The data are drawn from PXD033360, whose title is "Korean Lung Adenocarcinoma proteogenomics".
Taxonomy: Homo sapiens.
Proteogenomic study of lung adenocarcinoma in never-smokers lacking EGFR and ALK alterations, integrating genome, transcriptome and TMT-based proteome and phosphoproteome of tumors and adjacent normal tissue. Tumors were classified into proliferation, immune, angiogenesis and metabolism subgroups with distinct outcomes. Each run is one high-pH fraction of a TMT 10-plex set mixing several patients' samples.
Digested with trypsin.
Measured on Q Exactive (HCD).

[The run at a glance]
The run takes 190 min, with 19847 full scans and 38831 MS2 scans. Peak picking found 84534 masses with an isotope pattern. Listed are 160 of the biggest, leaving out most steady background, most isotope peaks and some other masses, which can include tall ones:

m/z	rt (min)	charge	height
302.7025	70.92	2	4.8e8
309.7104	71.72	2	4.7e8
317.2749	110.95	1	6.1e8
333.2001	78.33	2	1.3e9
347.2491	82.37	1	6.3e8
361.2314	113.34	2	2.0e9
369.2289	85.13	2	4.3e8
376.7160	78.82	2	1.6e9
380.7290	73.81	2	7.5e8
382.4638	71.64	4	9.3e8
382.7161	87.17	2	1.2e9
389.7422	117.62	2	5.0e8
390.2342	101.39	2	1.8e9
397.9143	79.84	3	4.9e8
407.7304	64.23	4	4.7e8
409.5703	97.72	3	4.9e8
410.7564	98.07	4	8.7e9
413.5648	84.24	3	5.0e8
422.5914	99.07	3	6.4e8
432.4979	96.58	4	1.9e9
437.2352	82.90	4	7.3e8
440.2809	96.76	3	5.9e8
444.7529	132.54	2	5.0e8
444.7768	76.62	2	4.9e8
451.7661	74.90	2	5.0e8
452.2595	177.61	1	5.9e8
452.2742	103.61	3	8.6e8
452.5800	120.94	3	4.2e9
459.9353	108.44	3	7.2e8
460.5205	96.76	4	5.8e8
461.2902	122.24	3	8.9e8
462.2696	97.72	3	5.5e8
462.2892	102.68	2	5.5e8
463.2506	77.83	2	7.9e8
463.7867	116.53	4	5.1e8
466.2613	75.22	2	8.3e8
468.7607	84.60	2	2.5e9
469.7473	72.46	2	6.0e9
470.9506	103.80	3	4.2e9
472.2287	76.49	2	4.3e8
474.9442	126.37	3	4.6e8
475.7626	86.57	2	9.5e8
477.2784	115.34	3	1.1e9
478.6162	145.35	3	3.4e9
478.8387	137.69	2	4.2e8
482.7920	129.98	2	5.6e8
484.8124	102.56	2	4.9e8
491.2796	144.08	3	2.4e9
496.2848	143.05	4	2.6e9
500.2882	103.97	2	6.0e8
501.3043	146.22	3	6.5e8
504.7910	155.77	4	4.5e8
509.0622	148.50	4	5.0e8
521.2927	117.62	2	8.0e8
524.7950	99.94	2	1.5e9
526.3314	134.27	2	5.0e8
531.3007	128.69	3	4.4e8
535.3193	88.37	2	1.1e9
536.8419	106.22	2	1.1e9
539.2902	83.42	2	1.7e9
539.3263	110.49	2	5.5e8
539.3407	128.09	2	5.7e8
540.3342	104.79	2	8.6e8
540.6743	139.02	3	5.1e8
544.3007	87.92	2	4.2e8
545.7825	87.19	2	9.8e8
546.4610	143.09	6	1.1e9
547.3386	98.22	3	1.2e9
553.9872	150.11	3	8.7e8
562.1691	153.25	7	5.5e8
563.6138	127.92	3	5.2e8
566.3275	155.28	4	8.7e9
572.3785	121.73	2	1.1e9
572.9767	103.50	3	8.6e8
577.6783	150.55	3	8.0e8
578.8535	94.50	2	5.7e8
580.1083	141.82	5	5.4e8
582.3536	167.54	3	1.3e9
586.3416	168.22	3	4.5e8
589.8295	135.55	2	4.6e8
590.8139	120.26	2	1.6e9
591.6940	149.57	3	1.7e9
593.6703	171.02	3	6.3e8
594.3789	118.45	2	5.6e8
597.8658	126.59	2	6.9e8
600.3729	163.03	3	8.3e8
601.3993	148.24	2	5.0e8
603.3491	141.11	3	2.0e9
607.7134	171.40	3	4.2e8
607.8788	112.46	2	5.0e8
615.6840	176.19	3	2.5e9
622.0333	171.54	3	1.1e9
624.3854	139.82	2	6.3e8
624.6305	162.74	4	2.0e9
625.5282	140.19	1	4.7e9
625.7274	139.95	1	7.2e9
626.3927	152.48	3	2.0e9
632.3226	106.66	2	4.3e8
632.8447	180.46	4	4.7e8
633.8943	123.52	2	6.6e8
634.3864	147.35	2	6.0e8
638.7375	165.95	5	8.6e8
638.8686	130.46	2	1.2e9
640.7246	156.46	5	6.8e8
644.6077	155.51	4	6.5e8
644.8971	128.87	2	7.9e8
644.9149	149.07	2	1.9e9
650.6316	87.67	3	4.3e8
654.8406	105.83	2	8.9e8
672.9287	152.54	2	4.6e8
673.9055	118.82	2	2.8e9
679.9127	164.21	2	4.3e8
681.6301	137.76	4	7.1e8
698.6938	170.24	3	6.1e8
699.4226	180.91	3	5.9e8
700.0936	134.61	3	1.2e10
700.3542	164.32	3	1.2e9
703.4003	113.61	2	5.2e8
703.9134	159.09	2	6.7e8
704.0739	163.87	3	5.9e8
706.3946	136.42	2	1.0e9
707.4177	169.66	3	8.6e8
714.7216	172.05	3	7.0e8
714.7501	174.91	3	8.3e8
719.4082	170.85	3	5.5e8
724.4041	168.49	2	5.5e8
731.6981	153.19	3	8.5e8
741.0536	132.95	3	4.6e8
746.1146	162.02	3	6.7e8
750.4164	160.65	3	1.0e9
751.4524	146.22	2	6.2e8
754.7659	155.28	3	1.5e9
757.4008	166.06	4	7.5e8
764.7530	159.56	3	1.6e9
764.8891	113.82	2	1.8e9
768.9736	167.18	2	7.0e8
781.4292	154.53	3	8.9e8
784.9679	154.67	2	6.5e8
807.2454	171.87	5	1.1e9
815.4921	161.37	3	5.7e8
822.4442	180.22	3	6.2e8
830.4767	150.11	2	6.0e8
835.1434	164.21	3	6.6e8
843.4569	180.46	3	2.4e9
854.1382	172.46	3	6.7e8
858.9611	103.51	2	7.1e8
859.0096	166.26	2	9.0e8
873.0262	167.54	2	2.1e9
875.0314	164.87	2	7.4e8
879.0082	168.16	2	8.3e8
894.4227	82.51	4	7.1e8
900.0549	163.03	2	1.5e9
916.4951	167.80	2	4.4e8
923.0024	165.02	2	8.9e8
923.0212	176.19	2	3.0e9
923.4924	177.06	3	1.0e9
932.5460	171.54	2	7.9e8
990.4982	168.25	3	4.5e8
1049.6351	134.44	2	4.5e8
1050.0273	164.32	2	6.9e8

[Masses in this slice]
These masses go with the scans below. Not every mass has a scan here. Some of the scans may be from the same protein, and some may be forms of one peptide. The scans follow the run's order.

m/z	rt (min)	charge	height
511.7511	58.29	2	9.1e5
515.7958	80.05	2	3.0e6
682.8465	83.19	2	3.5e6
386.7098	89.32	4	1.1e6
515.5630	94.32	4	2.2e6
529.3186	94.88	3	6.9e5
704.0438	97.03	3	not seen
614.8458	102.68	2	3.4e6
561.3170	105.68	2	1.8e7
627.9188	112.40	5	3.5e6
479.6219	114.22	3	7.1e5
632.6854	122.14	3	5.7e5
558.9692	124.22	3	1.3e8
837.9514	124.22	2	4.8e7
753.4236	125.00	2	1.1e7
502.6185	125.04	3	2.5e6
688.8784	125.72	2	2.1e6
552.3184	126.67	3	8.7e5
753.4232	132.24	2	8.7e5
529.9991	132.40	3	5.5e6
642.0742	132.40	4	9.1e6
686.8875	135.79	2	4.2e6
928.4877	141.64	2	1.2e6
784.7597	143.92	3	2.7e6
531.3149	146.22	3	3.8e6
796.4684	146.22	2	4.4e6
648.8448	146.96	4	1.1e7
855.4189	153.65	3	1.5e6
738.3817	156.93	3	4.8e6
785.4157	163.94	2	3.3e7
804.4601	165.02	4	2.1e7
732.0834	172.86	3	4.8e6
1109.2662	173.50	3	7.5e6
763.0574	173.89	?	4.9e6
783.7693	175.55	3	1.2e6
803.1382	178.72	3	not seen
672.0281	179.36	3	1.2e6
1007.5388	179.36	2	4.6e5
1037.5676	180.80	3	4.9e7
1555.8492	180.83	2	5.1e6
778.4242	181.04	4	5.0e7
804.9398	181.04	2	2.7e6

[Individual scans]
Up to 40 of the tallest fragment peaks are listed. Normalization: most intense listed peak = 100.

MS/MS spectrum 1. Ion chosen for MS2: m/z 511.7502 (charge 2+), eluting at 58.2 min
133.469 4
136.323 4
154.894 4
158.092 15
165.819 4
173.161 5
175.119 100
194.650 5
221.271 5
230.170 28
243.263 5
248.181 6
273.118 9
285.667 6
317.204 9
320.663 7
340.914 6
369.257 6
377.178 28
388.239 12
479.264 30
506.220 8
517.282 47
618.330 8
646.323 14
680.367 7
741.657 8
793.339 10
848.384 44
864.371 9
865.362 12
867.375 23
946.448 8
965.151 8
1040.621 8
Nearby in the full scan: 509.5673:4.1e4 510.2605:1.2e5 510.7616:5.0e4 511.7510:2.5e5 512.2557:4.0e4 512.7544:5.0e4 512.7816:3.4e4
Sequence: (tmt)-SAEESDR 95%
Protein: Afadin (AFDN, P55196)
Annotated peaks: y1-NH3 at 158.092, y1 at 175.119, intact tag at 230.170, y2-NH3 at 273.118, b1 at 317.204, y3 at 377.178, b2 at 388.239, y4 at 506.220, b3 at 517.282, a4 at 618.330, b4 at 646.323, b6 at 848.384

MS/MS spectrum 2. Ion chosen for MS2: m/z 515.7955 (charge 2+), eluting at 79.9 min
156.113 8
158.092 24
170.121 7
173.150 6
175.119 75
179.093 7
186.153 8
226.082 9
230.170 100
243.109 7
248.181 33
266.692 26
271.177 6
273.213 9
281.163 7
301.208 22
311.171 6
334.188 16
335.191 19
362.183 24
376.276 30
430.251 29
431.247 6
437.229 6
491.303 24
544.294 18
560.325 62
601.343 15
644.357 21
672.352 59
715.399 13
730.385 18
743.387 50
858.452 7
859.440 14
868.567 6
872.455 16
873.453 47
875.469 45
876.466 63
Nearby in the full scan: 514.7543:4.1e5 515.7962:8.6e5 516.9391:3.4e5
Sequence: (tmt)-AENQALR 99%
Protein: Zinc finger protein 512B (ZNF512B, Q96KM6)
Annotated peaks: y1-NH3 at 158.092, y1 at 175.119, intact tag at 230.170, y2-NH3 at 271.177, a1 at 273.213, b1 at 301.208, b2 at 430.251, b3 at 544.294, y5 at 601.343, a4 at 644.357, b4 at 672.352, a5 at 715.399, y6 at 730.385, b5 at 743.387

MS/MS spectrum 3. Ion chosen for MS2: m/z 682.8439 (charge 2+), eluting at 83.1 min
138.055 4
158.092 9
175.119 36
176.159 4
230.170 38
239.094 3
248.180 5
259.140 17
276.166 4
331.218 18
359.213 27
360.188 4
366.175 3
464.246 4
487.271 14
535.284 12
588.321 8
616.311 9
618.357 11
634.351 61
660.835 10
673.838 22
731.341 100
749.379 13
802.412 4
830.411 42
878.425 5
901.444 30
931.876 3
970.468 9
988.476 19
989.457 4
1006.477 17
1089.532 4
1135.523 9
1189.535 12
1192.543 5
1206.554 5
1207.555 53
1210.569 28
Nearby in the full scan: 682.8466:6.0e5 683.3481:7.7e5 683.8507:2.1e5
Sequence: (tmt)-EQEDVASTTR 99%
Protein: E3 UFM1-protein ligase 1 (UFL1, O94874)
Annotated peaks: y1-NH3 at 158.092, y1 at 175.119, intact tag at 230.170, y2-NH3 at 259.140, y2 at 276.166, a1 at 331.218, b1 at 359.213, y3-NH3 at 360.188, y4 at 464.246, b2 at 487.271, y5 at 535.284, a3 at 588.321, b3 at 616.311, y6 at 634.351, prec-H2O++ at 673.838, b4 at 731.341, y7 at 749.379, a5 at 802.412, b5 at 830.411, y8 at 878.425, b6 at 901.444, b7-H2O at 970.468, b7 at 988.476, y9-NH3 at 989.457, y9 at 1006.477, b8 at 1089.532

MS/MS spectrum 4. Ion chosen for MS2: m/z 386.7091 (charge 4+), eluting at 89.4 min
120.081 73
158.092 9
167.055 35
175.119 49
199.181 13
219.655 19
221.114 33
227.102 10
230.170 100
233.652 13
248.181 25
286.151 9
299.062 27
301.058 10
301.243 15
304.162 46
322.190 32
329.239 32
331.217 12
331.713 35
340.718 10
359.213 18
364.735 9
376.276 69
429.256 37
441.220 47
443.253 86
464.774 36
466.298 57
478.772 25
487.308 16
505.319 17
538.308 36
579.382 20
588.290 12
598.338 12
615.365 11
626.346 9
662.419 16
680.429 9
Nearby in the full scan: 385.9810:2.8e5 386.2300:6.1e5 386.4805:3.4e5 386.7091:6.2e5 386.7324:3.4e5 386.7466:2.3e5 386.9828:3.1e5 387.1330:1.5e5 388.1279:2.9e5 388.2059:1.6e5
Sequence: (tmt)-EQRLEAFHER 99%
Protein: Scaffold attachment factor B2 (SAFB2, Q14151)
Annotated peaks: imm(F) at 120.081, y1-NH3 at 158.092, y1 at 175.119, y3++ at 221.114, intact tag at 230.170, y2-H2O at 286.151, y2 at 304.162, b3++ at 322.190, a1 at 331.217, b1 at 359.213, y3 at 441.220, b5++ at 443.253, b6++ at 478.772, y4 at 588.290, b3-NH3 at 626.346

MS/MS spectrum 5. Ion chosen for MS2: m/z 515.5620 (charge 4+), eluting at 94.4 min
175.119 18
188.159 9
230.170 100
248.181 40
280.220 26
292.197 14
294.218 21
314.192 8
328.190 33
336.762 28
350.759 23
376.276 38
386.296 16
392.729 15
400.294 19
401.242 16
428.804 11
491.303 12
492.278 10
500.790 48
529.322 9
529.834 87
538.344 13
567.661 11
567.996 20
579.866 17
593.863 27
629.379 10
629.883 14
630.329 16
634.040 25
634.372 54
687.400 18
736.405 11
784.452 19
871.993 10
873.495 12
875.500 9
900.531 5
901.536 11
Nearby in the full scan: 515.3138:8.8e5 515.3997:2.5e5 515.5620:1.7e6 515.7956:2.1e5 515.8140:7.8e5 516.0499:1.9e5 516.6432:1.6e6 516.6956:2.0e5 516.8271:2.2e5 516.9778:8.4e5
Sequence: (tmt)-K(tmt)LVGSDQAPGRDK(tmt) selected as M+1 99%
Protein: Rab-like protein 6 (RABL6, Q3YEC7)
Annotated peaks: intact tag at 230.170, b1++ at 294.218, b2++ at 350.759, y1 at 376.276, y5-NH3++ at 392.729, b3++ at 400.294, y5++ at 401.242, b4++ at 428.804, y2 at 491.303, y7-NH3++ at 492.278, y7++ at 500.790, b6++ at 529.834, b7++ at 593.863, b8++ at 629.379, b8++ isotope at 629.883, y10++ at 630.329, y4-NH3 at 687.400, y12++ at 736.405, y5-NH3 at 784.452

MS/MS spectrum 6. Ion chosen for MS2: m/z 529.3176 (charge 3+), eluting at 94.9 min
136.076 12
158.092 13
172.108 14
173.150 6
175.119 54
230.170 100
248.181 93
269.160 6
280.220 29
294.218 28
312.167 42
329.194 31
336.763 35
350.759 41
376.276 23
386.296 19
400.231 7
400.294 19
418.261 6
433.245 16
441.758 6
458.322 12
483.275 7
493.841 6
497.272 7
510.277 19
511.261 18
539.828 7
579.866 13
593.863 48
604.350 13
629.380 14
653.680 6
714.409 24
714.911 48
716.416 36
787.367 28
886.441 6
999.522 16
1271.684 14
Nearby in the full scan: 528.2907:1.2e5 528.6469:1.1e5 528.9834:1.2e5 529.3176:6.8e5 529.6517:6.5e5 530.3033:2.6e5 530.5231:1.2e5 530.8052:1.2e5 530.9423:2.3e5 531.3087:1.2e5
Sequence: (tmt)-K(tmt)LVGSDQAPGR 99%
Protein: Rab-like protein 6 (RABL6, Q3YEC7)
Annotated peaks: y1-NH3 at 158.092, y1 at 175.119, intact tag at 230.170, b1++ at 294.218, y3-NH3 at 312.167, y3 at 329.194, b2++ at 350.759, y4 at 400.231, b3++ at 400.294, y5-NH3 at 511.261, b7++ at 593.863, b8++ at 629.380, y8 at 787.367, y9 at 886.441, y10 at 999.522

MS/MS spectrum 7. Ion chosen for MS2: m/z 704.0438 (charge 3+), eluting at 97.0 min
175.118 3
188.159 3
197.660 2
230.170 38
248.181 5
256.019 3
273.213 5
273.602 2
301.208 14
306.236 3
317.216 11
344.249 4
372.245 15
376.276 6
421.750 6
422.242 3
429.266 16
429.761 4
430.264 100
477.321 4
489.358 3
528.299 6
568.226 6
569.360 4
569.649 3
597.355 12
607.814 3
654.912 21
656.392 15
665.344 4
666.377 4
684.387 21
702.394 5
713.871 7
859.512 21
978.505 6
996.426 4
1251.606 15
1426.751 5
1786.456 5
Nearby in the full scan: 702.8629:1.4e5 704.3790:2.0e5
Sequence: (tmt)-AAGPASPPEEDPERTK(tmt) 99%
Protein: Zinc finger protein 512B (ZNF512B, Q96KM6)
Annotated peaks: intact tag at 230.170, a1 at 273.213, b1 at 301.208, y3++ at 317.216, a2 at 344.249, b2 at 372.245, y1 at 376.276, y5-NH3++ at 421.750, b3 at 429.266, y5++ at 430.264, y2 at 477.321, int PPEED at 568.226, a5 at 569.360, b5 at 597.355, y8-H2O++ at 607.814, a6 at 656.392, y9++ at 665.344, b6-H2O at 666.377, b6 at 684.387, y10++ at 713.871, y5 at 859.512, b11 at 1251.606

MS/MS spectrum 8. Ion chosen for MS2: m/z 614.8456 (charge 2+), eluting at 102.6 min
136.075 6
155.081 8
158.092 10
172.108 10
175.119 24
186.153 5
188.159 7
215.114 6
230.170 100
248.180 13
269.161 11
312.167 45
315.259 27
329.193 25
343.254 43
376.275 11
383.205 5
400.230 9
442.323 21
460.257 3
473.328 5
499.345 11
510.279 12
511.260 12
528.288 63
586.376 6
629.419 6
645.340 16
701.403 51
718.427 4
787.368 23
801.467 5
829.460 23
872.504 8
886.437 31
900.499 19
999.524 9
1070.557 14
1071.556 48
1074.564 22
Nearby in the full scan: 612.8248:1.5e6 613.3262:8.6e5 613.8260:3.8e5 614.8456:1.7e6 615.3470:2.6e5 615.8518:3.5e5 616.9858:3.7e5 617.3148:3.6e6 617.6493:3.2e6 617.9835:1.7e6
Relative to scan 6, this peptide measures about 357.25 Da lighter. The peaks in common include scan 6's y1, y3, y4, y8 and y9.
Sequence: (tmt)-LVGSDQAPGR 99%
Protein: Rab-like protein 6 (RABL6, Q3YEC7)
Annotated peaks: int PG at 155.081, y1-NH3 at 158.092, y1 at 175.119, y2-NH3 at 215.114, intact tag at 230.170, y3-NH3 at 312.167, a1 at 315.259, y3 at 329.193, b1 at 343.254, y4-NH3 at 383.205, y4 at 400.230, b2 at 442.323, b3 at 499.345, y5-NH3 at 511.260, y5 at 528.288, b4 at 586.376, b5 at 701.403, y8 at 787.368, a6 at 801.467, b6 at 829.460, a7 at 872.504, y9 at 886.437, b7 at 900.499

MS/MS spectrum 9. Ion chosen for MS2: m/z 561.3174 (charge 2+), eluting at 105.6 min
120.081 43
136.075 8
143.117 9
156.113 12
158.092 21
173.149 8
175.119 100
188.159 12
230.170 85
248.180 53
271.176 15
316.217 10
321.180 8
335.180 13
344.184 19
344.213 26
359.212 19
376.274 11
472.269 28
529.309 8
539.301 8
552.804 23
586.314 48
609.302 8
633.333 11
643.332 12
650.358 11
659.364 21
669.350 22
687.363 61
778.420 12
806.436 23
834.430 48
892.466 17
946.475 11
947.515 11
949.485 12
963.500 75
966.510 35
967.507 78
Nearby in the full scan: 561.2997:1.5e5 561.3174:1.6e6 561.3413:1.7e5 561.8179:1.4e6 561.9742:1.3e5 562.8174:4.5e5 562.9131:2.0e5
Sequence: (tmt)-NQNTFLR 99%
Protein: Eosinophil cationic protein (RNASE3, P12724)
Annotated peaks: imm(F) at 120.081, y1-NH3 at 158.092, y1 at 175.119, intact tag at 230.170, y2-NH3 at 271.176, a1 at 316.217, b1 at 344.213, b2 at 472.269, prec-NH3++ at 552.804, b3 at 586.314, y5-NH3 at 633.333, y5 at 650.358, a4 at 659.364, b4-H2O at 669.350, b4 at 687.363, y6 at 778.420, a5 at 806.436, b5 at 834.430, b6 at 947.515

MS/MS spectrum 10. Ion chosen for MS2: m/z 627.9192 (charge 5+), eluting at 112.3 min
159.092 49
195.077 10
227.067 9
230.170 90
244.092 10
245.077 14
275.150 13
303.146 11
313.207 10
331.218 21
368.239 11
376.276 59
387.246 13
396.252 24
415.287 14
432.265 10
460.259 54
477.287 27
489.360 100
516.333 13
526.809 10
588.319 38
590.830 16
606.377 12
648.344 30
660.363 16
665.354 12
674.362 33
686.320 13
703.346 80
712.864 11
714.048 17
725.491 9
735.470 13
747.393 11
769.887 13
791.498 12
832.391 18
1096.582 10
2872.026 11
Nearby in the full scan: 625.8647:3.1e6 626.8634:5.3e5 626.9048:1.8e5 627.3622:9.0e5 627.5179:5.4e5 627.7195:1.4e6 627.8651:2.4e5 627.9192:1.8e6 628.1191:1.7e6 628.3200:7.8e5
Sequence: (tmt)-TEQDETGK(tmt)WNEDEDQM(ox)VHLK(tmt) 90%
Protein: Dihydropyrimidine dehydrogenase [NADP(+)] (DPYD, Q12882)
Annotated peaks: imm(W) at 159.092, int DE-H2O at 227.067, intact tag at 230.170, int QD at 244.092, int DE at 245.077, b1 at 331.218, y1 at 376.276, int GK(tmt) at 415.287, a2 at 432.265, b2 at 460.259, y2 at 489.360, int TGK(tmt) at 516.333, b3 at 588.319, b8-H2O++ at 665.354, b8++ at 674.362, b4-NH3 at 686.320, b4 at 703.346, y4 at 725.491, b5 at 832.391

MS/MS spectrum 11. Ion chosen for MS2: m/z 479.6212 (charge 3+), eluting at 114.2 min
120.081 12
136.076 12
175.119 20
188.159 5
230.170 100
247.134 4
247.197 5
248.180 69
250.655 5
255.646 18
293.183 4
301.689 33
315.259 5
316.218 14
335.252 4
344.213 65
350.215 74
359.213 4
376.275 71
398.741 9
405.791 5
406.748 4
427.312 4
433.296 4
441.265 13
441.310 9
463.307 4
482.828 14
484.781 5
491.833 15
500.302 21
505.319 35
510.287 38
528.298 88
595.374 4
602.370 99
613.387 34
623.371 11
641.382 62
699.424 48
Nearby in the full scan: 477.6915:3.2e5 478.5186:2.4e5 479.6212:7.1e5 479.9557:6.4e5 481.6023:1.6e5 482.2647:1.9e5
Sequence: (tmt)-NPSLPPPEK(tmt) 99%
Protein: Dihydropyrimidine dehydrogenase [NADP(+)] (DPYD, Q12882)
Annotated peaks: intact tag at 230.170, y3++ at 301.689, a1 at 316.218, b1 at 344.213, y4++ at 350.215, y1 at 376.275, y5++ at 398.741, b2 at 441.265, a3 at 500.302, y2 at 505.319, b3-H2O at 510.287, b3 at 528.298, y3 at 602.370, a4 at 613.387, b4-H2O at 623.371, b4 at 641.382, y4 at 699.424

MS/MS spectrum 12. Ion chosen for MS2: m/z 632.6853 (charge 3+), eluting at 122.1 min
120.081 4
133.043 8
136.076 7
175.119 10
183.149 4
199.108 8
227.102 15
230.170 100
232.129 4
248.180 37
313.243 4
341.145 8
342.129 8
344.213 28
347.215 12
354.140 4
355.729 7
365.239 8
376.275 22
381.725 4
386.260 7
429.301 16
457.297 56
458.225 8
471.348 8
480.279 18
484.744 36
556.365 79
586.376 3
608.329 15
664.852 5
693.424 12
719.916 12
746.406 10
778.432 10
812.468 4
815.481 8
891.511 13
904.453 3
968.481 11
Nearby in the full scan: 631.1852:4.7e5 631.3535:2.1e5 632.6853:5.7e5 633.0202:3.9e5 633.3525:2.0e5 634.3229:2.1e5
Sequence: (tmt)-NIVHC(cam)DLK(tmt)PENV 99%
Protein: Serine/threonine-protein kinase D1 (PRKD1, Q15139) (or a close relative)
Annotated peaks: imm(C(cam)) at 133.043, int PE-CO at 199.108, int PE at 227.102, intact tag at 230.170, y2 at 232.129, int PEN at 341.145, b1 at 344.213, b4++ at 347.215, a2 at 429.301, b2 at 457.297, y4 at 458.225, int LK(tmt) at 471.348, b6++ at 484.744, b3 at 556.365, int DLK(tmt) at 586.376, b4 at 693.424, b8++ at 719.916, int C(cam)DLK(tmt) at 746.406, y5 at 815.481, b6 at 968.481

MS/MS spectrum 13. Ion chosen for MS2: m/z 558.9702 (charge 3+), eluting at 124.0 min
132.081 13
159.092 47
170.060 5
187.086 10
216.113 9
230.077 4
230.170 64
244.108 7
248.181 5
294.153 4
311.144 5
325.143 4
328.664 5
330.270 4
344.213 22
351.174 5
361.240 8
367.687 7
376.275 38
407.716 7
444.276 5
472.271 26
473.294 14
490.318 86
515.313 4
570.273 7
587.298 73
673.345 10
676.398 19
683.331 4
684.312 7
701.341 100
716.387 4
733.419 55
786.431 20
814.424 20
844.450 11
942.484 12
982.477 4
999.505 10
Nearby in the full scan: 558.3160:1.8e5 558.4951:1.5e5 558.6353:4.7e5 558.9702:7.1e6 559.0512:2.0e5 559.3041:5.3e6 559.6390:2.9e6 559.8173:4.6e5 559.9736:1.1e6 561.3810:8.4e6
Sequence: (tmt)-NQDNLQGWNK(tmt) 99%
Protein: UMP-CMP kinase (CMPK1, P30085)
Annotated peaks: imm(W) at 159.092, int GW-CO at 216.113, int DN at 230.077, intact tag at 230.170, int GW at 244.108, b1 at 344.213, y1 at 376.275, a2 at 444.276, b2 at 472.271, y2-NH3 at 473.294, y2 at 490.318, b3-NH3 at 570.273, b3 at 587.298, a4 at 673.345, y3 at 676.398, b4-H2O at 683.331, b4-NH3 at 684.312, b4 at 701.341, y4-NH3 at 716.387, y4 at 733.419, a5 at 786.431, b5 at 814.424, y5-NH3 at 844.450, b6 at 942.484, b7-NH3 at 982.477, b7 at 999.505

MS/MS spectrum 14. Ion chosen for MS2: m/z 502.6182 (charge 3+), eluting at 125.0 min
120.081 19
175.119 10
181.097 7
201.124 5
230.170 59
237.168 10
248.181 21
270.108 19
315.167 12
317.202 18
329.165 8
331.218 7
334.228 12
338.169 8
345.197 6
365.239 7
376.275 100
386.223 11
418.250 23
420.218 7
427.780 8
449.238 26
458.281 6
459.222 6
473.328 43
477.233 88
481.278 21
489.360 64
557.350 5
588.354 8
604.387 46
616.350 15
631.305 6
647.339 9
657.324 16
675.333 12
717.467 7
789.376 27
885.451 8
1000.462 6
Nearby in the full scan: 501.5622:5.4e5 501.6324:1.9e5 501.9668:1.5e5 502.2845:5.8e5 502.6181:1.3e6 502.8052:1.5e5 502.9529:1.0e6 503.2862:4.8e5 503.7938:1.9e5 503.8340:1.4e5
Sequence: (tmt)-SC(cam)PTNLDIK(tmt) 99%
Protein: Dihydropyrimidine dehydrogenase [NADP(+)] (DPYD, Q12882)
Annotated peaks: intact tag at 230.170, b1 at 317.202, y1 at 376.275, a2 at 449.238, b2-H2O at 459.222, b2 at 477.233, y2 at 489.360, y3 at 604.387, a4 at 647.339, b4-H2O at 657.324, b4 at 675.333, y4 at 717.467, b5 at 789.376, b7-NH3 at 1000.462

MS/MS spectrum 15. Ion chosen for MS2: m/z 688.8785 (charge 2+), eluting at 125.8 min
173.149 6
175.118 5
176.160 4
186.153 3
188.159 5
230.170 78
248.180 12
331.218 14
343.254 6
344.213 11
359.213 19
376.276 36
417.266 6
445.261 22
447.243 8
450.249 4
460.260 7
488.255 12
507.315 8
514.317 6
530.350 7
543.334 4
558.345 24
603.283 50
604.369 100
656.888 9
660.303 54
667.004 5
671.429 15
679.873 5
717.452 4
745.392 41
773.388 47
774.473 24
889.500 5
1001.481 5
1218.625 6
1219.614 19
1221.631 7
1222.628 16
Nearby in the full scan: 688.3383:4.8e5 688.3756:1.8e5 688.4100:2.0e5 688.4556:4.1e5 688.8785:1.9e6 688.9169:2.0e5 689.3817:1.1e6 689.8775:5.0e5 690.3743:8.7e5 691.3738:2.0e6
Sequence: (tmt)-EEN(deam)GIPMK(tmt) 99%
Protein: Inorganic pyrophosphatase 2, mitochondrial (PPA2, Q9H2U2)
Annotated peaks: intact tag at 230.170, a1 at 331.218, b1 at 359.213, y1 at 376.276, a2 at 460.260, b2 at 488.255, y2 at 507.315, b3 at 603.283, y3 at 604.369, b4 at 660.303, prec-H2O++ at 679.873, y4 at 717.452, a5 at 745.392, b5 at 773.388, y5 at 774.473, y6 at 889.500, b7 at 1001.481

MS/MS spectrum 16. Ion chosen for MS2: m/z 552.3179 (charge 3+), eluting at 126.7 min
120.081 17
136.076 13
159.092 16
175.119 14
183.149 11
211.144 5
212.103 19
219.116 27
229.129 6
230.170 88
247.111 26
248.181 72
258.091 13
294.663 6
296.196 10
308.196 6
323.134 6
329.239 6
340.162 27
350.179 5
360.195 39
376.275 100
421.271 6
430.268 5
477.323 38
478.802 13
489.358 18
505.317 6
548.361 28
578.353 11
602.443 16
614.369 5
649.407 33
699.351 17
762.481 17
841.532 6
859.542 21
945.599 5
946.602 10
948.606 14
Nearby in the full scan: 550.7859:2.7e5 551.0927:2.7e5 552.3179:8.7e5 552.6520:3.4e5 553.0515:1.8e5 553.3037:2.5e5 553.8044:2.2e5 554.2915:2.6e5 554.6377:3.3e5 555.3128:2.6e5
Sequence: M(ox)VIPNQPPLTATK(tmt) 99%
Protein: Lipoma-preferred partner (LPP, Q93052)
Annotated peaks: int IP-CO at 183.149, int IP at 211.144, int PN at 212.103, a2 at 219.116, intact tag at 230.170, b2 at 247.111, b3-CH4SO at 296.196, int PPL at 308.196, int PNQ at 340.162, b3 at 360.195, y1 at 376.275, y6-H2O++ at 421.271, y2 at 477.323, y7++ at 478.802, y3 at 548.361, y4 at 649.407, b6 at 699.351, y6-H2O at 841.532, y6 at 859.542

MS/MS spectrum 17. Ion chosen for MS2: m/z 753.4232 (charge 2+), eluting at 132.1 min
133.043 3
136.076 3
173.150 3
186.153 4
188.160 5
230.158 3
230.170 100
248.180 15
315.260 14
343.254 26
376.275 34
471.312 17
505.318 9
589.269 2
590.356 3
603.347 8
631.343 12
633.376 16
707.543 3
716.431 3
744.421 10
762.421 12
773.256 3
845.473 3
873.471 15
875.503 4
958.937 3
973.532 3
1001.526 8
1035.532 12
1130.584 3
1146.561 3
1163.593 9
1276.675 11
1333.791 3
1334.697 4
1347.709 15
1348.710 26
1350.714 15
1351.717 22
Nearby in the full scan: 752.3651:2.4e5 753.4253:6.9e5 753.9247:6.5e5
Sequence: (tmt)-LQC(cam)LEQEK(tmt) 99%
Protein: Serine/threonine-protein kinase MRCK gamma (CDC42BPG, Q6DT37)
Annotated peaks: imm(C(cam)) at 133.043, intact tag at 230.170, a1 at 315.260, b1 at 343.254, y1 at 376.275, b2 at 471.312, y2 at 505.318, a3 at 603.347, b3 at 631.343, y3 at 633.376, a4 at 716.431, b4 at 744.421, y4 at 762.421, a5 at 845.473, b5 at 873.471, y5 at 875.503, a6 at 973.532, b6 at 1001.526, y6 at 1035.532, y7-NH3 at 1146.561, y7 at 1163.593

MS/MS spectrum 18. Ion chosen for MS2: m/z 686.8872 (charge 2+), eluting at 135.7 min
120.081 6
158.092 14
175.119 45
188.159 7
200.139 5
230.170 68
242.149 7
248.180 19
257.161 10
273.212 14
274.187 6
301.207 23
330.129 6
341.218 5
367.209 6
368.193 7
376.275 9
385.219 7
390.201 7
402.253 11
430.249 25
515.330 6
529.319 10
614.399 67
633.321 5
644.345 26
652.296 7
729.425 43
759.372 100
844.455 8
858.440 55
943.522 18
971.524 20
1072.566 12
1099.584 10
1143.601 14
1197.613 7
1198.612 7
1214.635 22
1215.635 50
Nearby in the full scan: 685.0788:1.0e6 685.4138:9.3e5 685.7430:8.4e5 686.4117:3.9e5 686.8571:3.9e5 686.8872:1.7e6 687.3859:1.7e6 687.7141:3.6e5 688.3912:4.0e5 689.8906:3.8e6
Sequence: (tmt)-AEVDDVIQVR 99%
Protein: Coagulation factor V (F5, P12259)
Annotated peaks: y1-NH3 at 158.092, y1 at 175.119, intact tag at 230.170, int IQ at 242.149, y2-NH3 at 257.161, a1 at 273.212, y2 at 274.187, b1 at 301.207, int VDD at 330.129, int VIQ at 341.218, y3-NH3 at 385.219, b2 at 430.249, y4 at 515.330, b3 at 529.319, y5 at 614.399, b4 at 644.345, y6 at 729.425, b5 at 759.372, y7 at 844.455, b6 at 858.440, y8 at 943.522, b7 at 971.524, y9 at 1072.566, b8 at 1099.584

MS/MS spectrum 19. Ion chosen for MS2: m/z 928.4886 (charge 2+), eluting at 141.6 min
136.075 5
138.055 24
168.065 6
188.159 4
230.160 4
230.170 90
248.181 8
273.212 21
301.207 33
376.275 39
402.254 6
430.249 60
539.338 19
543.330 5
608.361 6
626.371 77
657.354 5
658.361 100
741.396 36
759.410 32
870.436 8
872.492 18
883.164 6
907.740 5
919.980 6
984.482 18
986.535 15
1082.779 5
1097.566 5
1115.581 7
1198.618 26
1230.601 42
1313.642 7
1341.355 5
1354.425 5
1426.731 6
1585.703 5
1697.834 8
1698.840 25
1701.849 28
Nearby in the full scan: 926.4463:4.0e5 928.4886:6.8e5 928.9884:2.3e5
Sequence: (tmt)-AELDTLNEDSYK(tmt) 99%
Protein: 14-3-3 protein gamma (YWHAG, P61981) (or a close relative)
Annotated peaks: imm(Y) at 136.075, intact tag at 230.170, a1 at 273.212, b1 at 301.207, y1 at 376.275, a2 at 402.254, b2 at 430.249, y2 at 539.338, b3 at 543.330, y3-H2O at 608.361, y3 at 626.371, b4 at 658.361, y4 at 741.396, b5 at 759.410, y5 at 870.436, b6 at 872.492, prec-NH3++ at 919.980, y6 at 984.482, b7 at 986.535, y7 at 1097.566, b8 at 1115.581, y8 at 1198.618, b9 at 1230.601, y9 at 1313.642, y10 at 1426.731

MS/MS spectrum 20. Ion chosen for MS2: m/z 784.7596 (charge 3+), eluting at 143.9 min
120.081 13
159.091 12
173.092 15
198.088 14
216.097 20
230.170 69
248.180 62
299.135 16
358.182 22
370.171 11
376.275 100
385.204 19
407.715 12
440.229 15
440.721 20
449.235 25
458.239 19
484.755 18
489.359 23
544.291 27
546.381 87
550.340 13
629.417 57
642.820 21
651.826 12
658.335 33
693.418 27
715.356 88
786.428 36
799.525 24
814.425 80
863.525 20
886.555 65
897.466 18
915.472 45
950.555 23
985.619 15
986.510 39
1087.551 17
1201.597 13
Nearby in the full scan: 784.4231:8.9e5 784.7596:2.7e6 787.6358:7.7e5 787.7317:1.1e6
Sequence: (tmt)-EGGANGVTATNTVSGLM(ox)GLK(tmt) selected as M+1 99%
Protein: Dihydropyrimidine dehydrogenase [NADP(+)] (DPYD, Q12882)
Annotated peaks: int TA at 173.092, int TN-H2O at 198.088, int TN at 216.097, intact tag at 230.170, y1 at 376.275, y2 at 489.359, b4 at 544.291, y3 at 546.381, y4-CH4SO at 629.417, b5 at 658.335, y4 at 693.418, b6 at 715.356, a7 at 786.428, y6-CH4SO at 799.525, b7 at 814.425, y6 at 863.525, y7-CH4SO at 886.555, b8-H2O at 897.466, b8 at 915.472, y7 at 950.555, y8-CH4SO at 985.619, b9 at 986.510, b10 at 1087.551, b11 at 1201.597

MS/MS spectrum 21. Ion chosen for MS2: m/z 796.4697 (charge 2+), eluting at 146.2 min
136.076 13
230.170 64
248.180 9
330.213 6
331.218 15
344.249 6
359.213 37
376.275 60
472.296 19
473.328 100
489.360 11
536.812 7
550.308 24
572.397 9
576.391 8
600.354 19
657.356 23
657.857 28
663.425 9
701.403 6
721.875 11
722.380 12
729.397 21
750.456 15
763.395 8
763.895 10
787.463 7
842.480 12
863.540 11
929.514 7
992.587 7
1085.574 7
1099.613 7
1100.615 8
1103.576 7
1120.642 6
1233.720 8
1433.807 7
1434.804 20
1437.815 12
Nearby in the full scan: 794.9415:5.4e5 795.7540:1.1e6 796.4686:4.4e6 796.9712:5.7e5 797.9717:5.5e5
Sequence: (tmt)-ELQELSSSIK(tmt) 99%
Protein: E3 UFM1-protein ligase 1 (UFL1, O94874)
Annotated peaks: intact tag at 230.170, a1 at 331.218, b1 at 359.213, y1 at 376.275, b2 at 472.296, y2 at 489.360, y3 at 576.391, b3 at 600.354, y4 at 663.425, a4 at 701.403, b4 at 729.397, y5 at 750.456, prec-H2O++ at 787.463, b5 at 842.480, y6 at 863.540, b6 at 929.514, y7 at 992.587, b8-H2O at 1085.574, b8 at 1103.576, y8 at 1120.642, y9 at 1233.720

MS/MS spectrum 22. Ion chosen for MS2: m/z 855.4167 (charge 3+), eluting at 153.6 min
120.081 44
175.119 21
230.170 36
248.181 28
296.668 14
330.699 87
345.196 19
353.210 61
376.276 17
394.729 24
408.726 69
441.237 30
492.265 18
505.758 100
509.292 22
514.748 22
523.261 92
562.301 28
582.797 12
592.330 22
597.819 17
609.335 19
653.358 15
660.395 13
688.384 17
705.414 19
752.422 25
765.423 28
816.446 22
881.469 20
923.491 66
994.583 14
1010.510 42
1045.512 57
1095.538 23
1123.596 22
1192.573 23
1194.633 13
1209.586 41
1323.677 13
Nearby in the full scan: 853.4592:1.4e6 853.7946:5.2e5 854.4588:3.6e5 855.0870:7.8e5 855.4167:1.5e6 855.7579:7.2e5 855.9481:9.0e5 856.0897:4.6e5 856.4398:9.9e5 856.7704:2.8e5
Sequence: (tmt)-DFM(ox)IQGGDFVNGDGTGVASIYR 90%
Protein: Peptidyl-prolyl cis-trans isomerase H (PPIH, O43447)
Annotated peaks: imm(F) at 120.081, y1 at 175.119, intact tag at 230.170, b1 at 345.196, b2 at 492.265, y5 at 609.335, b4-CH4SO at 688.384, y7 at 765.423, b5-CH4SO at 816.446, y9 at 923.491, b8-CH4SO at 1045.512, y11 at 1095.538, y12 at 1209.586

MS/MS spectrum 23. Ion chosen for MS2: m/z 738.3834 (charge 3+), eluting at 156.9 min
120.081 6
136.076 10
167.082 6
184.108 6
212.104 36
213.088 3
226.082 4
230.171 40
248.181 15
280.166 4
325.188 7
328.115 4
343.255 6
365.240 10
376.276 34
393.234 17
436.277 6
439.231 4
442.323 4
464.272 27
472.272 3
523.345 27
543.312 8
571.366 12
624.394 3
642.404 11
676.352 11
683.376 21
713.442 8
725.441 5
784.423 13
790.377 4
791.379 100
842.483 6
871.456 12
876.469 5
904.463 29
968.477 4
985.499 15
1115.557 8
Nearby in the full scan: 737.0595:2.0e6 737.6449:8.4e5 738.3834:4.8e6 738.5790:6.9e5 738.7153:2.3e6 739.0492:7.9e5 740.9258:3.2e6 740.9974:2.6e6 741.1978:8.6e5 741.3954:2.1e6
Sequence: (tmt)-YAPDDIPNINSTC(cam)FK(tmt) 99%
Protein: Afadin (AFDN, P55196)
Annotated peaks: imm(F) at 120.081, imm(Y) at 136.076, int PN-CO at 184.108, int PN at 212.104, int PD at 213.088, intact tag at 230.171, int IPN at 325.188, int PDD at 328.115, a1 at 365.240, y1 at 376.276, b1 at 393.234, a2 at 436.277, int PNIN at 439.231, b2 at 464.272, y2 at 523.345, b3-H2O at 543.312, b4 at 676.352, y3 at 683.376, y4 at 784.423, b5 at 791.379, y5 at 871.456, a6 at 876.469, b6 at 904.463, y6-NH3 at 968.477, y6 at 985.499, b8 at 1115.557

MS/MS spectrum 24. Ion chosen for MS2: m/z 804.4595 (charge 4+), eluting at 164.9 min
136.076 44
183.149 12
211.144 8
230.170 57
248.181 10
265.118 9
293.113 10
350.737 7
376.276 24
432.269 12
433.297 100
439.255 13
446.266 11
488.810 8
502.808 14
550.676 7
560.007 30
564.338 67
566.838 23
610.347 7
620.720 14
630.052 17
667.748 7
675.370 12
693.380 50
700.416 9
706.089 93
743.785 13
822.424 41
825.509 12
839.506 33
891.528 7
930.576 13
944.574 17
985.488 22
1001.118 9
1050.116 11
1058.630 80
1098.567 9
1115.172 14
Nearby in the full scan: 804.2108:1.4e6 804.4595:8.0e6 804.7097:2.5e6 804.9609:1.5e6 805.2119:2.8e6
Sequence: (tmt)-RIQTYLQSTK(tmt)PIIDLYEEMGK(tmt) selected as M+1 99%
Protein: UMP-CMP kinase (CMPK1, P30085)
Annotated peaks: imm(Y) at 136.076, int PI-CO at 183.149, int PI at 211.144, intact tag at 230.170, int TY at 265.118, int YE at 293.113, y1 at 376.276, y2 at 433.297, int PIID at 439.255, b5++ at 446.266, b6++ at 502.808, b10+++ at 560.007, y3 at 564.338, b7++ at 566.838, b8++ at 610.347, b12+++ at 630.052, b13+++ at 667.748, y4-H2O at 675.370, y4 at 693.380, b14+++ at 706.089, b15+++ at 743.785, y5 at 822.424, b10++ at 839.506, b5 at 891.528, b12++ at 944.574, y6 at 985.488, b13++ at 1001.118, b14-NH3++ at 1050.116, b14++ at 1058.630, y7 at 1098.567, b15++ at 1115.172

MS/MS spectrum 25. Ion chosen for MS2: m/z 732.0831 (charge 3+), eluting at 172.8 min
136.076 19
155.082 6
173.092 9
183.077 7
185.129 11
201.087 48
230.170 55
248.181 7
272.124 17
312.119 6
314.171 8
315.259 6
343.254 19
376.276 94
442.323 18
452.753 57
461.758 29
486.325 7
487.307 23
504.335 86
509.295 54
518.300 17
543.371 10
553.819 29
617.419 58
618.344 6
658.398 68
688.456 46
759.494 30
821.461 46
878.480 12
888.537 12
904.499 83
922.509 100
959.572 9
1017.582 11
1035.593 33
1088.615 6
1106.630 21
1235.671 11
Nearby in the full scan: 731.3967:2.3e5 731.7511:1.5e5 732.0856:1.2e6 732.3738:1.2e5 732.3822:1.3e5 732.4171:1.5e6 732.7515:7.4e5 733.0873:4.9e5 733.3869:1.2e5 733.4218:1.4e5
Sequence: (tmt)-IVTDYTLAEAEAALQK(tmt) 99%
Protein: Harmonin (USH1C, Q9Y6N9)
Annotated peaks: imm(Y) at 136.076, int AE-CO at 173.092, int AE-H2O at 183.077, int LA at 185.129, int AE at 201.087, intact tag at 230.170, int AEA at 272.124, int LAE at 314.171, a1 at 315.259, b1 at 343.254, y1 at 376.276, b2 at 442.323, y2-H2O at 486.325, y2-NH3 at 487.307, y2 at 504.335, b3 at 543.371, y3 at 617.419, b4 at 658.398, y4 at 688.456, y5 at 759.494, b5 at 821.461, y6 at 888.537, b6-H2O at 904.499, b6 at 922.509, y7 at 959.572, b7-H2O at 1017.582, b7 at 1035.593, y8 at 1088.615, b8 at 1106.630, b9 at 1235.671

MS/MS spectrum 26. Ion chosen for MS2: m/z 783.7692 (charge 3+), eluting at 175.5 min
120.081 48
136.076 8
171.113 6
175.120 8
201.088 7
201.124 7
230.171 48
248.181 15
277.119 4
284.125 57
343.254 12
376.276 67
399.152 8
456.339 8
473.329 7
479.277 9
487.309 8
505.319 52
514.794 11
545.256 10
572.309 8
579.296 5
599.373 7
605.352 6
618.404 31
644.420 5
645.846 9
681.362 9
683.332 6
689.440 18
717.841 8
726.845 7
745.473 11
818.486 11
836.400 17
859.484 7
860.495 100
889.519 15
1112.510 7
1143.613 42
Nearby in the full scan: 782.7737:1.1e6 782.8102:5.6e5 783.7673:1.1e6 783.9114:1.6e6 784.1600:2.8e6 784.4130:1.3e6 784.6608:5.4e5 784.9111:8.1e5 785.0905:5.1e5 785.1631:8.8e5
Sequence: (tmt)-LLSTTDPADFAVAEALEK(tmt) 99%
Protein: Afadin (AFDN, P55196)
Annotated peaks: imm(F) at 120.081, int AV at 171.113, int AE at 201.088, int LS at 201.124, intact tag at 230.171, int DPA at 284.125, b1 at 343.254, y1 at 376.276, int DPAD at 399.152, b2 at 456.339, y2-H2O at 487.309, y2 at 505.319, y3 at 618.404, b4 at 644.420, y4 at 689.440, b5 at 745.473, y5 at 818.486, b6 at 860.495, y6 at 889.519, b9 at 1143.613

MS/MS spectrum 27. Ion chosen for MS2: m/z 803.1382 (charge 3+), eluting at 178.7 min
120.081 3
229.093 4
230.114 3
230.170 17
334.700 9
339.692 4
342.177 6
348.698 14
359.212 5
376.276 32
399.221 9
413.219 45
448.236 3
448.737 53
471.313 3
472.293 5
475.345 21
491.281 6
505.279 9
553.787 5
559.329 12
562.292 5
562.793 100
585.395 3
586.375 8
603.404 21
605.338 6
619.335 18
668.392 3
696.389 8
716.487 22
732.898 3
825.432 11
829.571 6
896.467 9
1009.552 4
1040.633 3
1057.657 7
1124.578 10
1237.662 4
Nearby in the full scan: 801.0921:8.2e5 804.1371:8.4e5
Sequence: (tmt)-EISHEAIDLINNLLQVK(tmt) 99%
Protein: Serine/threonine-protein kinase D1 (PRKD1, Q15139)
Annotated peaks: int NN at 229.093, intact tag at 230.170, b4-H2O++ at 339.692, int INN at 342.177, b4++ at 348.698, b1 at 359.212, y1 at 376.276, b5++ at 413.219, b6++ at 448.737, b2 at 472.293, y2 at 475.345, b7++ at 505.279, b8-H2O++ at 553.787, b3 at 559.329, b8++ at 562.793, y3-H2O at 585.395, y3-NH3 at 586.375, y3 at 603.404, b9++ at 619.335, a4 at 668.392, b4 at 696.389, y4 at 716.487, b11++ at 732.898, b5 at 825.432, y5 at 829.571, b6 at 896.467, b7 at 1009.552, y7-NH3 at 1040.633, y7 at 1057.657, b8 at 1124.578, b9 at 1237.662

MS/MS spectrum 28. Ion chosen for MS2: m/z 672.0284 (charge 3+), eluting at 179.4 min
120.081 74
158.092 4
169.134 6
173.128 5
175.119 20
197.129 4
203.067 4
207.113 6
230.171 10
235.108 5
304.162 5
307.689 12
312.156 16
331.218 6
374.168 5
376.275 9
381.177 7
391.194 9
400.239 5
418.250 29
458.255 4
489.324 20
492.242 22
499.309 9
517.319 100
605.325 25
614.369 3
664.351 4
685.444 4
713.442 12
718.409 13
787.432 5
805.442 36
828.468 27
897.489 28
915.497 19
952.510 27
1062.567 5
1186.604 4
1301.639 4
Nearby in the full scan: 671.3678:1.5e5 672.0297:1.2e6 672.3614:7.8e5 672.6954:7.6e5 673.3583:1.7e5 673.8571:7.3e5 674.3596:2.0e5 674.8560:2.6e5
Sequence: (tmt)-TSVPVDSFFSLLTSER 99%
Protein: Acyl-CoA dehydrogenase family member 10 (ACAD10, Q6JQN1)
Annotated peaks: imm(F) at 120.081, y1-NH3 at 158.092, int VP-CO at 169.134, y1 at 175.119, int VP at 197.129, int DS at 203.067, int SF-CO at 207.113, intact tag at 230.171, int SF at 235.108, y2 at 304.162, int PVD at 312.156, b1 at 331.218, y3-NH3 at 374.168, y3 at 391.194, b2-H2O at 400.239, b2 at 418.250, a3 at 489.324, y4 at 492.242, b3-H2O at 499.309, b3 at 517.319, y5 at 605.325, b4 at 614.369, a5 at 685.444, b5 at 713.442, y6 at 718.409, y7-H2O at 787.432, y7 at 805.442, b6 at 828.468, b7-H2O at 897.489, b7 at 915.497, y8 at 952.510, b8 at 1062.567, y10 at 1186.604, y11 at 1301.639

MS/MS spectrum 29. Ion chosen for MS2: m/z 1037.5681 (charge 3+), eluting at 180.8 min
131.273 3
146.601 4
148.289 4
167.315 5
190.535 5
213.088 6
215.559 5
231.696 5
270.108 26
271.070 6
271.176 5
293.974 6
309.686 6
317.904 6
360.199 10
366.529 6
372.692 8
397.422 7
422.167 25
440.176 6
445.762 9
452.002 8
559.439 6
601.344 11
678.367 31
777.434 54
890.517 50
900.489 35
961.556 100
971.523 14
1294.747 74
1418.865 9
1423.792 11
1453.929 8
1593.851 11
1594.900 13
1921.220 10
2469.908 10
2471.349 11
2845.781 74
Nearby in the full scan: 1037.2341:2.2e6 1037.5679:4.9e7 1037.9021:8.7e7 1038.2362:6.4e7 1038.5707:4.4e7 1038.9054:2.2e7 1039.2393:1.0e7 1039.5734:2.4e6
Sequence: (tmt)-EYGVVLAPDGSTVAVEPLLAGLEAGLQGR 90%
Protein: N-acetylmuramoyl-L-alanine amidase (PGLYRP2, Q96PD5)
Annotated peaks: int PD at 213.088, int PDG at 270.108, y3 at 360.199, y6 at 601.344, b4 at 678.367, b5 at 777.434, b6 at 890.517, y9 at 900.489, b7 at 961.556, y10 at 971.523, y13 at 1294.747, y14 at 1423.792

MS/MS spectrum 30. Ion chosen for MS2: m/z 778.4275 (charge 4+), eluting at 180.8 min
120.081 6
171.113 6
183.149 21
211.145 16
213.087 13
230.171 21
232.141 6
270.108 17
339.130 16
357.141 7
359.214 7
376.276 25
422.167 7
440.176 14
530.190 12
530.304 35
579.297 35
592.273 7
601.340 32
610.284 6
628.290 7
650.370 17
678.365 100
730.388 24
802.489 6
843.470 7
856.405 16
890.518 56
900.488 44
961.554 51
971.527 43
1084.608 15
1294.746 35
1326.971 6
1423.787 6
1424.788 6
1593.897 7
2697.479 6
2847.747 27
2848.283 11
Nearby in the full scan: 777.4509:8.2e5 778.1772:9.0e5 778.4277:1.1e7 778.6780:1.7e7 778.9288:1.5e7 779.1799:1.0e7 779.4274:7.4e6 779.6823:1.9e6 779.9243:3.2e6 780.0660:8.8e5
The same neutral mass as scan 29, at another charge and at about the same time. Shared peaks include scan 29's b4, b6, b7, y6, y9, y10, y13 and y14.
Sequence: (tmt)-EYGVVLAPDGSTVAVEPLLAGLEAGLQGR 99%
Protein: N-acetylmuramoyl-L-alanine amidase (PGLYRP2, Q96PD5)
Annotated peaks: int VA at 171.113, int PL-CO at 183.149, int PL at 211.145, int PD at 213.087, intact tag at 230.171, y2 at 232.141, int PDG at 270.108, int PDGS at 357.141, b1 at 359.214, y5 at 530.304, b3 at 579.297, y6 at 601.340, a4 at 650.370, b4 at 678.365, y7 at 730.388, y8 at 843.470, b6 at 890.518, y9 at 900.488, b7 at 961.554, y10 at 971.527, y11 at 1084.608, y13 at 1294.746, y14 at 1423.787, y14 isotope at 1424.788, y16 at 1593.897

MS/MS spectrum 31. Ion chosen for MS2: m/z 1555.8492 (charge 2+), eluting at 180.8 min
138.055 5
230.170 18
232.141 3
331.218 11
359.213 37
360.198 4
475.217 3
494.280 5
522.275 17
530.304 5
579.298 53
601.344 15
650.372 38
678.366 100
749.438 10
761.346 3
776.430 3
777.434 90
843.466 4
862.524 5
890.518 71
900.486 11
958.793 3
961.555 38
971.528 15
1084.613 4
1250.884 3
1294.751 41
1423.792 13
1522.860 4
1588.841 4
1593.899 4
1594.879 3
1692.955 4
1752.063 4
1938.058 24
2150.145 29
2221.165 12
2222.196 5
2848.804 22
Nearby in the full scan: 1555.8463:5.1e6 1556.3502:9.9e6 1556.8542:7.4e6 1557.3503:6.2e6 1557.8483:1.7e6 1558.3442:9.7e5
The same neutral mass as scan 29, at another charge and at about the same time. Shared peaks include that scan's b6, b7, y3, y6, y9, y10, y13 and y14.
Sequence: (tmt)-EYGVVLAPDGSTVAVEPLLAGLEAGLQGR 99%
Protein: N-acetylmuramoyl-L-alanine amidase (PGLYRP2, Q96PD5)
Annotated peaks: intact tag at 230.170, y2 at 232.141, a1 at 331.218, b1 at 359.213, y3 at 360.198, a2 at 494.280, b2 at 522.275, y5 at 530.304, b3 at 579.298, y6 at 601.344, a4 at 650.372, b4 at 678.366, a5 at 749.438, b5 at 777.434, y8 at 843.466, a6 at 862.524, b6 at 890.518, y9 at 900.486, b7 at 961.555, y10 at 971.528, y11 at 1084.613, y13 at 1294.751, y14 at 1423.792, y15 at 1522.860, b14 at 1588.841, y16 at 1593.899, y17 at 1692.955, y20 at 1938.058, y22 at 2150.145, y23 at 2221.165

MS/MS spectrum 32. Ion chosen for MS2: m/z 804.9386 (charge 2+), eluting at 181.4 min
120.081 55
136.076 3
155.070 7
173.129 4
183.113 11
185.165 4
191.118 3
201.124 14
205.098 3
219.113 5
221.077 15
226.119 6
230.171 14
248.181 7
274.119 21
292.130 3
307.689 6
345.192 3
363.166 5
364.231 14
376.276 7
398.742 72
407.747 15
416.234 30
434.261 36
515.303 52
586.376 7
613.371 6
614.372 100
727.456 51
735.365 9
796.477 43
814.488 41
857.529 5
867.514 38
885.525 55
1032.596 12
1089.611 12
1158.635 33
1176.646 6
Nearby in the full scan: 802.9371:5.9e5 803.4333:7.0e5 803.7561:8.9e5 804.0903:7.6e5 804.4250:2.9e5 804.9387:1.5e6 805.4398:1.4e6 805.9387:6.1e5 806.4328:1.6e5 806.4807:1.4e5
Sequence: (tmt)-ADVVISAFGSVLSD 99%
Protein: Dihydropyrimidine dehydrogenase [NADP(+)] (DPYD, Q12882)
Annotated peaks: imm(F) at 120.081, int IS-CO at 173.129, int IS-H2O at 183.113, int AF-CO at 191.118, int IS at 201.124, int FG at 205.098, int AF at 219.113, y2 at 221.077, intact tag at 230.171, int FGS-H2O at 274.119, int FGS at 292.130, int SAFG at 363.166, b2 at 416.234, b3 at 515.303, a4 at 586.376, b4 at 614.372, b5 at 727.456, b6-H2O at 796.477, b6 at 814.488, a7 at 857.529, b7-H2O at 867.514, b7 at 885.525, b8 at 1032.596, b9 at 1089.611, b10-H2O at 1158.635, b10 at 1176.646

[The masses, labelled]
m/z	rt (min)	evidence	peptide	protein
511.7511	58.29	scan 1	(tmt)-SAEESDR	AFDN
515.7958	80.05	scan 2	(tmt)-AENQALR	ZNF512B
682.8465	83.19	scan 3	(tmt)-EQEDVASTTR	UFL1
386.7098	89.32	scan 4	(tmt)-EQRLEAFHER	SAFB2
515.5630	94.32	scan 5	(tmt)-K(tmt)LVGSDQAPGRDK(tmt) selected as M+1	RABL6
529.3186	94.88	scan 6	(tmt)-K(tmt)LVGSDQAPGR	RABL6
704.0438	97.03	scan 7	(tmt)-AAGPASPPEEDPERTK(tmt)	ZNF512B
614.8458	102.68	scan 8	(tmt)-LVGSDQAPGR	RABL6
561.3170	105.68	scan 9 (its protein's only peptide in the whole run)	(tmt)-NQNTFLR	RNASE3 (rests on one peptide)
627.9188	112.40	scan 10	(tmt)-TEQDETGK(tmt)WNEDEDQM(ox)VHLK(tmt)	DPYD
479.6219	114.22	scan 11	(tmt)-NPSLPPPEK(tmt)	DPYD
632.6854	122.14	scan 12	(tmt)-NIVHC(cam)DLK(tmt)PENV	PRKD1 (or a close relative)
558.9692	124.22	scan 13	(tmt)-NQDNLQGWNK(tmt)	CMPK1
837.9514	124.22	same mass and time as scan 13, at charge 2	(tmt)-NQDNLQGWNK(tmt)	CMPK1
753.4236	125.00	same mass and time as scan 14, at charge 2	(tmt)-SC(cam)PTNLDIK(tmt)	DPYD
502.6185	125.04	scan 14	(tmt)-SC(cam)PTNLDIK(tmt)	DPYD
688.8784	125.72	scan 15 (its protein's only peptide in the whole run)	(tmt)-EEN(deam)GIPMK(tmt)	PPA2 (rests on one peptide)
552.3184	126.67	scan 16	M(ox)VIPNQPPLTATK(tmt)	LPP
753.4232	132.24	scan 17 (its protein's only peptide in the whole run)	(tmt)-LQC(cam)LEQEK(tmt)	CDC42BPG (rests on one peptide)
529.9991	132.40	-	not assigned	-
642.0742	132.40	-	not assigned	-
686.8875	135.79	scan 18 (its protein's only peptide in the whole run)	(tmt)-AEVDDVIQVR	F5 (rests on one peptide)
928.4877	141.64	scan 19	(tmt)-AELDTLNEDSYK(tmt)	YWHAG (or a close relative)
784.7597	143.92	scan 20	(tmt)-EGGANGVTATNTVSGLM(ox)GLK(tmt) selected as M+1	DPYD
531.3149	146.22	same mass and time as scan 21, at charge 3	(tmt)-ELQELSSSIK(tmt)	UFL1
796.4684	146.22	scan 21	(tmt)-ELQELSSSIK(tmt)	UFL1
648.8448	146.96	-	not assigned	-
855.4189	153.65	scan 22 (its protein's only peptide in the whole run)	(tmt)-DFM(ox)IQGGDFVNGDGTGVASIYR	PPIH (rests on one peptide)
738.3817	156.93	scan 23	(tmt)-YAPDDIPNINSTC(cam)FK(tmt)	AFDN
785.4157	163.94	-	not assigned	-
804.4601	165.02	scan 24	(tmt)-RIQTYLQSTK(tmt)PIIDLYEEMGK(tmt) selected as M+1	CMPK1
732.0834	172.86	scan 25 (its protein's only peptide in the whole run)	(tmt)-IVTDYTLAEAEAALQK(tmt)	USH1C (rests on one peptide)
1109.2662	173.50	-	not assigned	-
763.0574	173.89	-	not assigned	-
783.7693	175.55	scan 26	(tmt)-LLSTTDPADFAVAEALEK(tmt)	AFDN
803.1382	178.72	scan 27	(tmt)-EISHEAIDLINNLLQVK(tmt)	PRKD1
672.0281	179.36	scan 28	(tmt)-TSVPVDSFFSLLTSER	ACAD10
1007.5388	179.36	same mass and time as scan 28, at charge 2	(tmt)-TSVPVDSFFSLLTSER	ACAD10
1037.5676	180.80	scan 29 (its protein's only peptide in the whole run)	(tmt)-EYGVVLAPDGSTVAVEPLLAGLEAGLQGR	PGLYRP2 (rests on one peptide)
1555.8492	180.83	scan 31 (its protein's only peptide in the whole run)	(tmt)-EYGVVLAPDGSTVAVEPLLAGLEAGLQGR	PGLYRP2 (rests on one peptide)
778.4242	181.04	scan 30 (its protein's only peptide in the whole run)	(tmt)-EYGVVLAPDGSTVAVEPLLAGLEAGLQGR	PGLYRP2 (rests on one peptide)
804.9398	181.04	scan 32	(tmt)-ADVVISAFGSVLSD	DPYD

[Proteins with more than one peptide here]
- Scans 1, 23 and 26: 3 peptides of Afadin (AFDN, P55196). These scans cover residues 267-284, 858-872 and 1550-1556 of its 1824 residues.
- Scans 2 and 7: 2 peptides of Zinc finger protein 512B (ZNF512B, Q96KM6). These scans cover residues 79-85 and 404-419 of its 892 residues.
- Scans 3 and 21: 2 peptides of E3 UFM1-protein ligase 1 (UFL1, O94874). These scans cover residues 760-769 and 771-780 of its 794 residues.
- Scans 5, 6 and 8: 3 peptides of Rab-like protein 6 (RABL6, Q3YEC7). These scans cover residues 7-19 of its 729 residues.
- Scans 10, 11, 14, 20 and 32: 5 peptides of Dihydropyrimidine dehydrogenase [NADP(+)] (DPYD, Q12882). These scans cover residues 90-98, 173-181, 411-444 and 726-745 of its 1025 residues.
- Scans 12 and 27: 2 peptides of Serine/threonine-protein kinase D1 (PRKD1, Q15139). These scans cover residues 701-712 and 807-823 of its 912 residues. 1 of the peptides could also come from a close relative.
- Scans 13 and 24: 2 peptides of UMP-CMP kinase (CMPK1, P30085). These scans cover residues 97-106 and 151-171 of its 196 residues.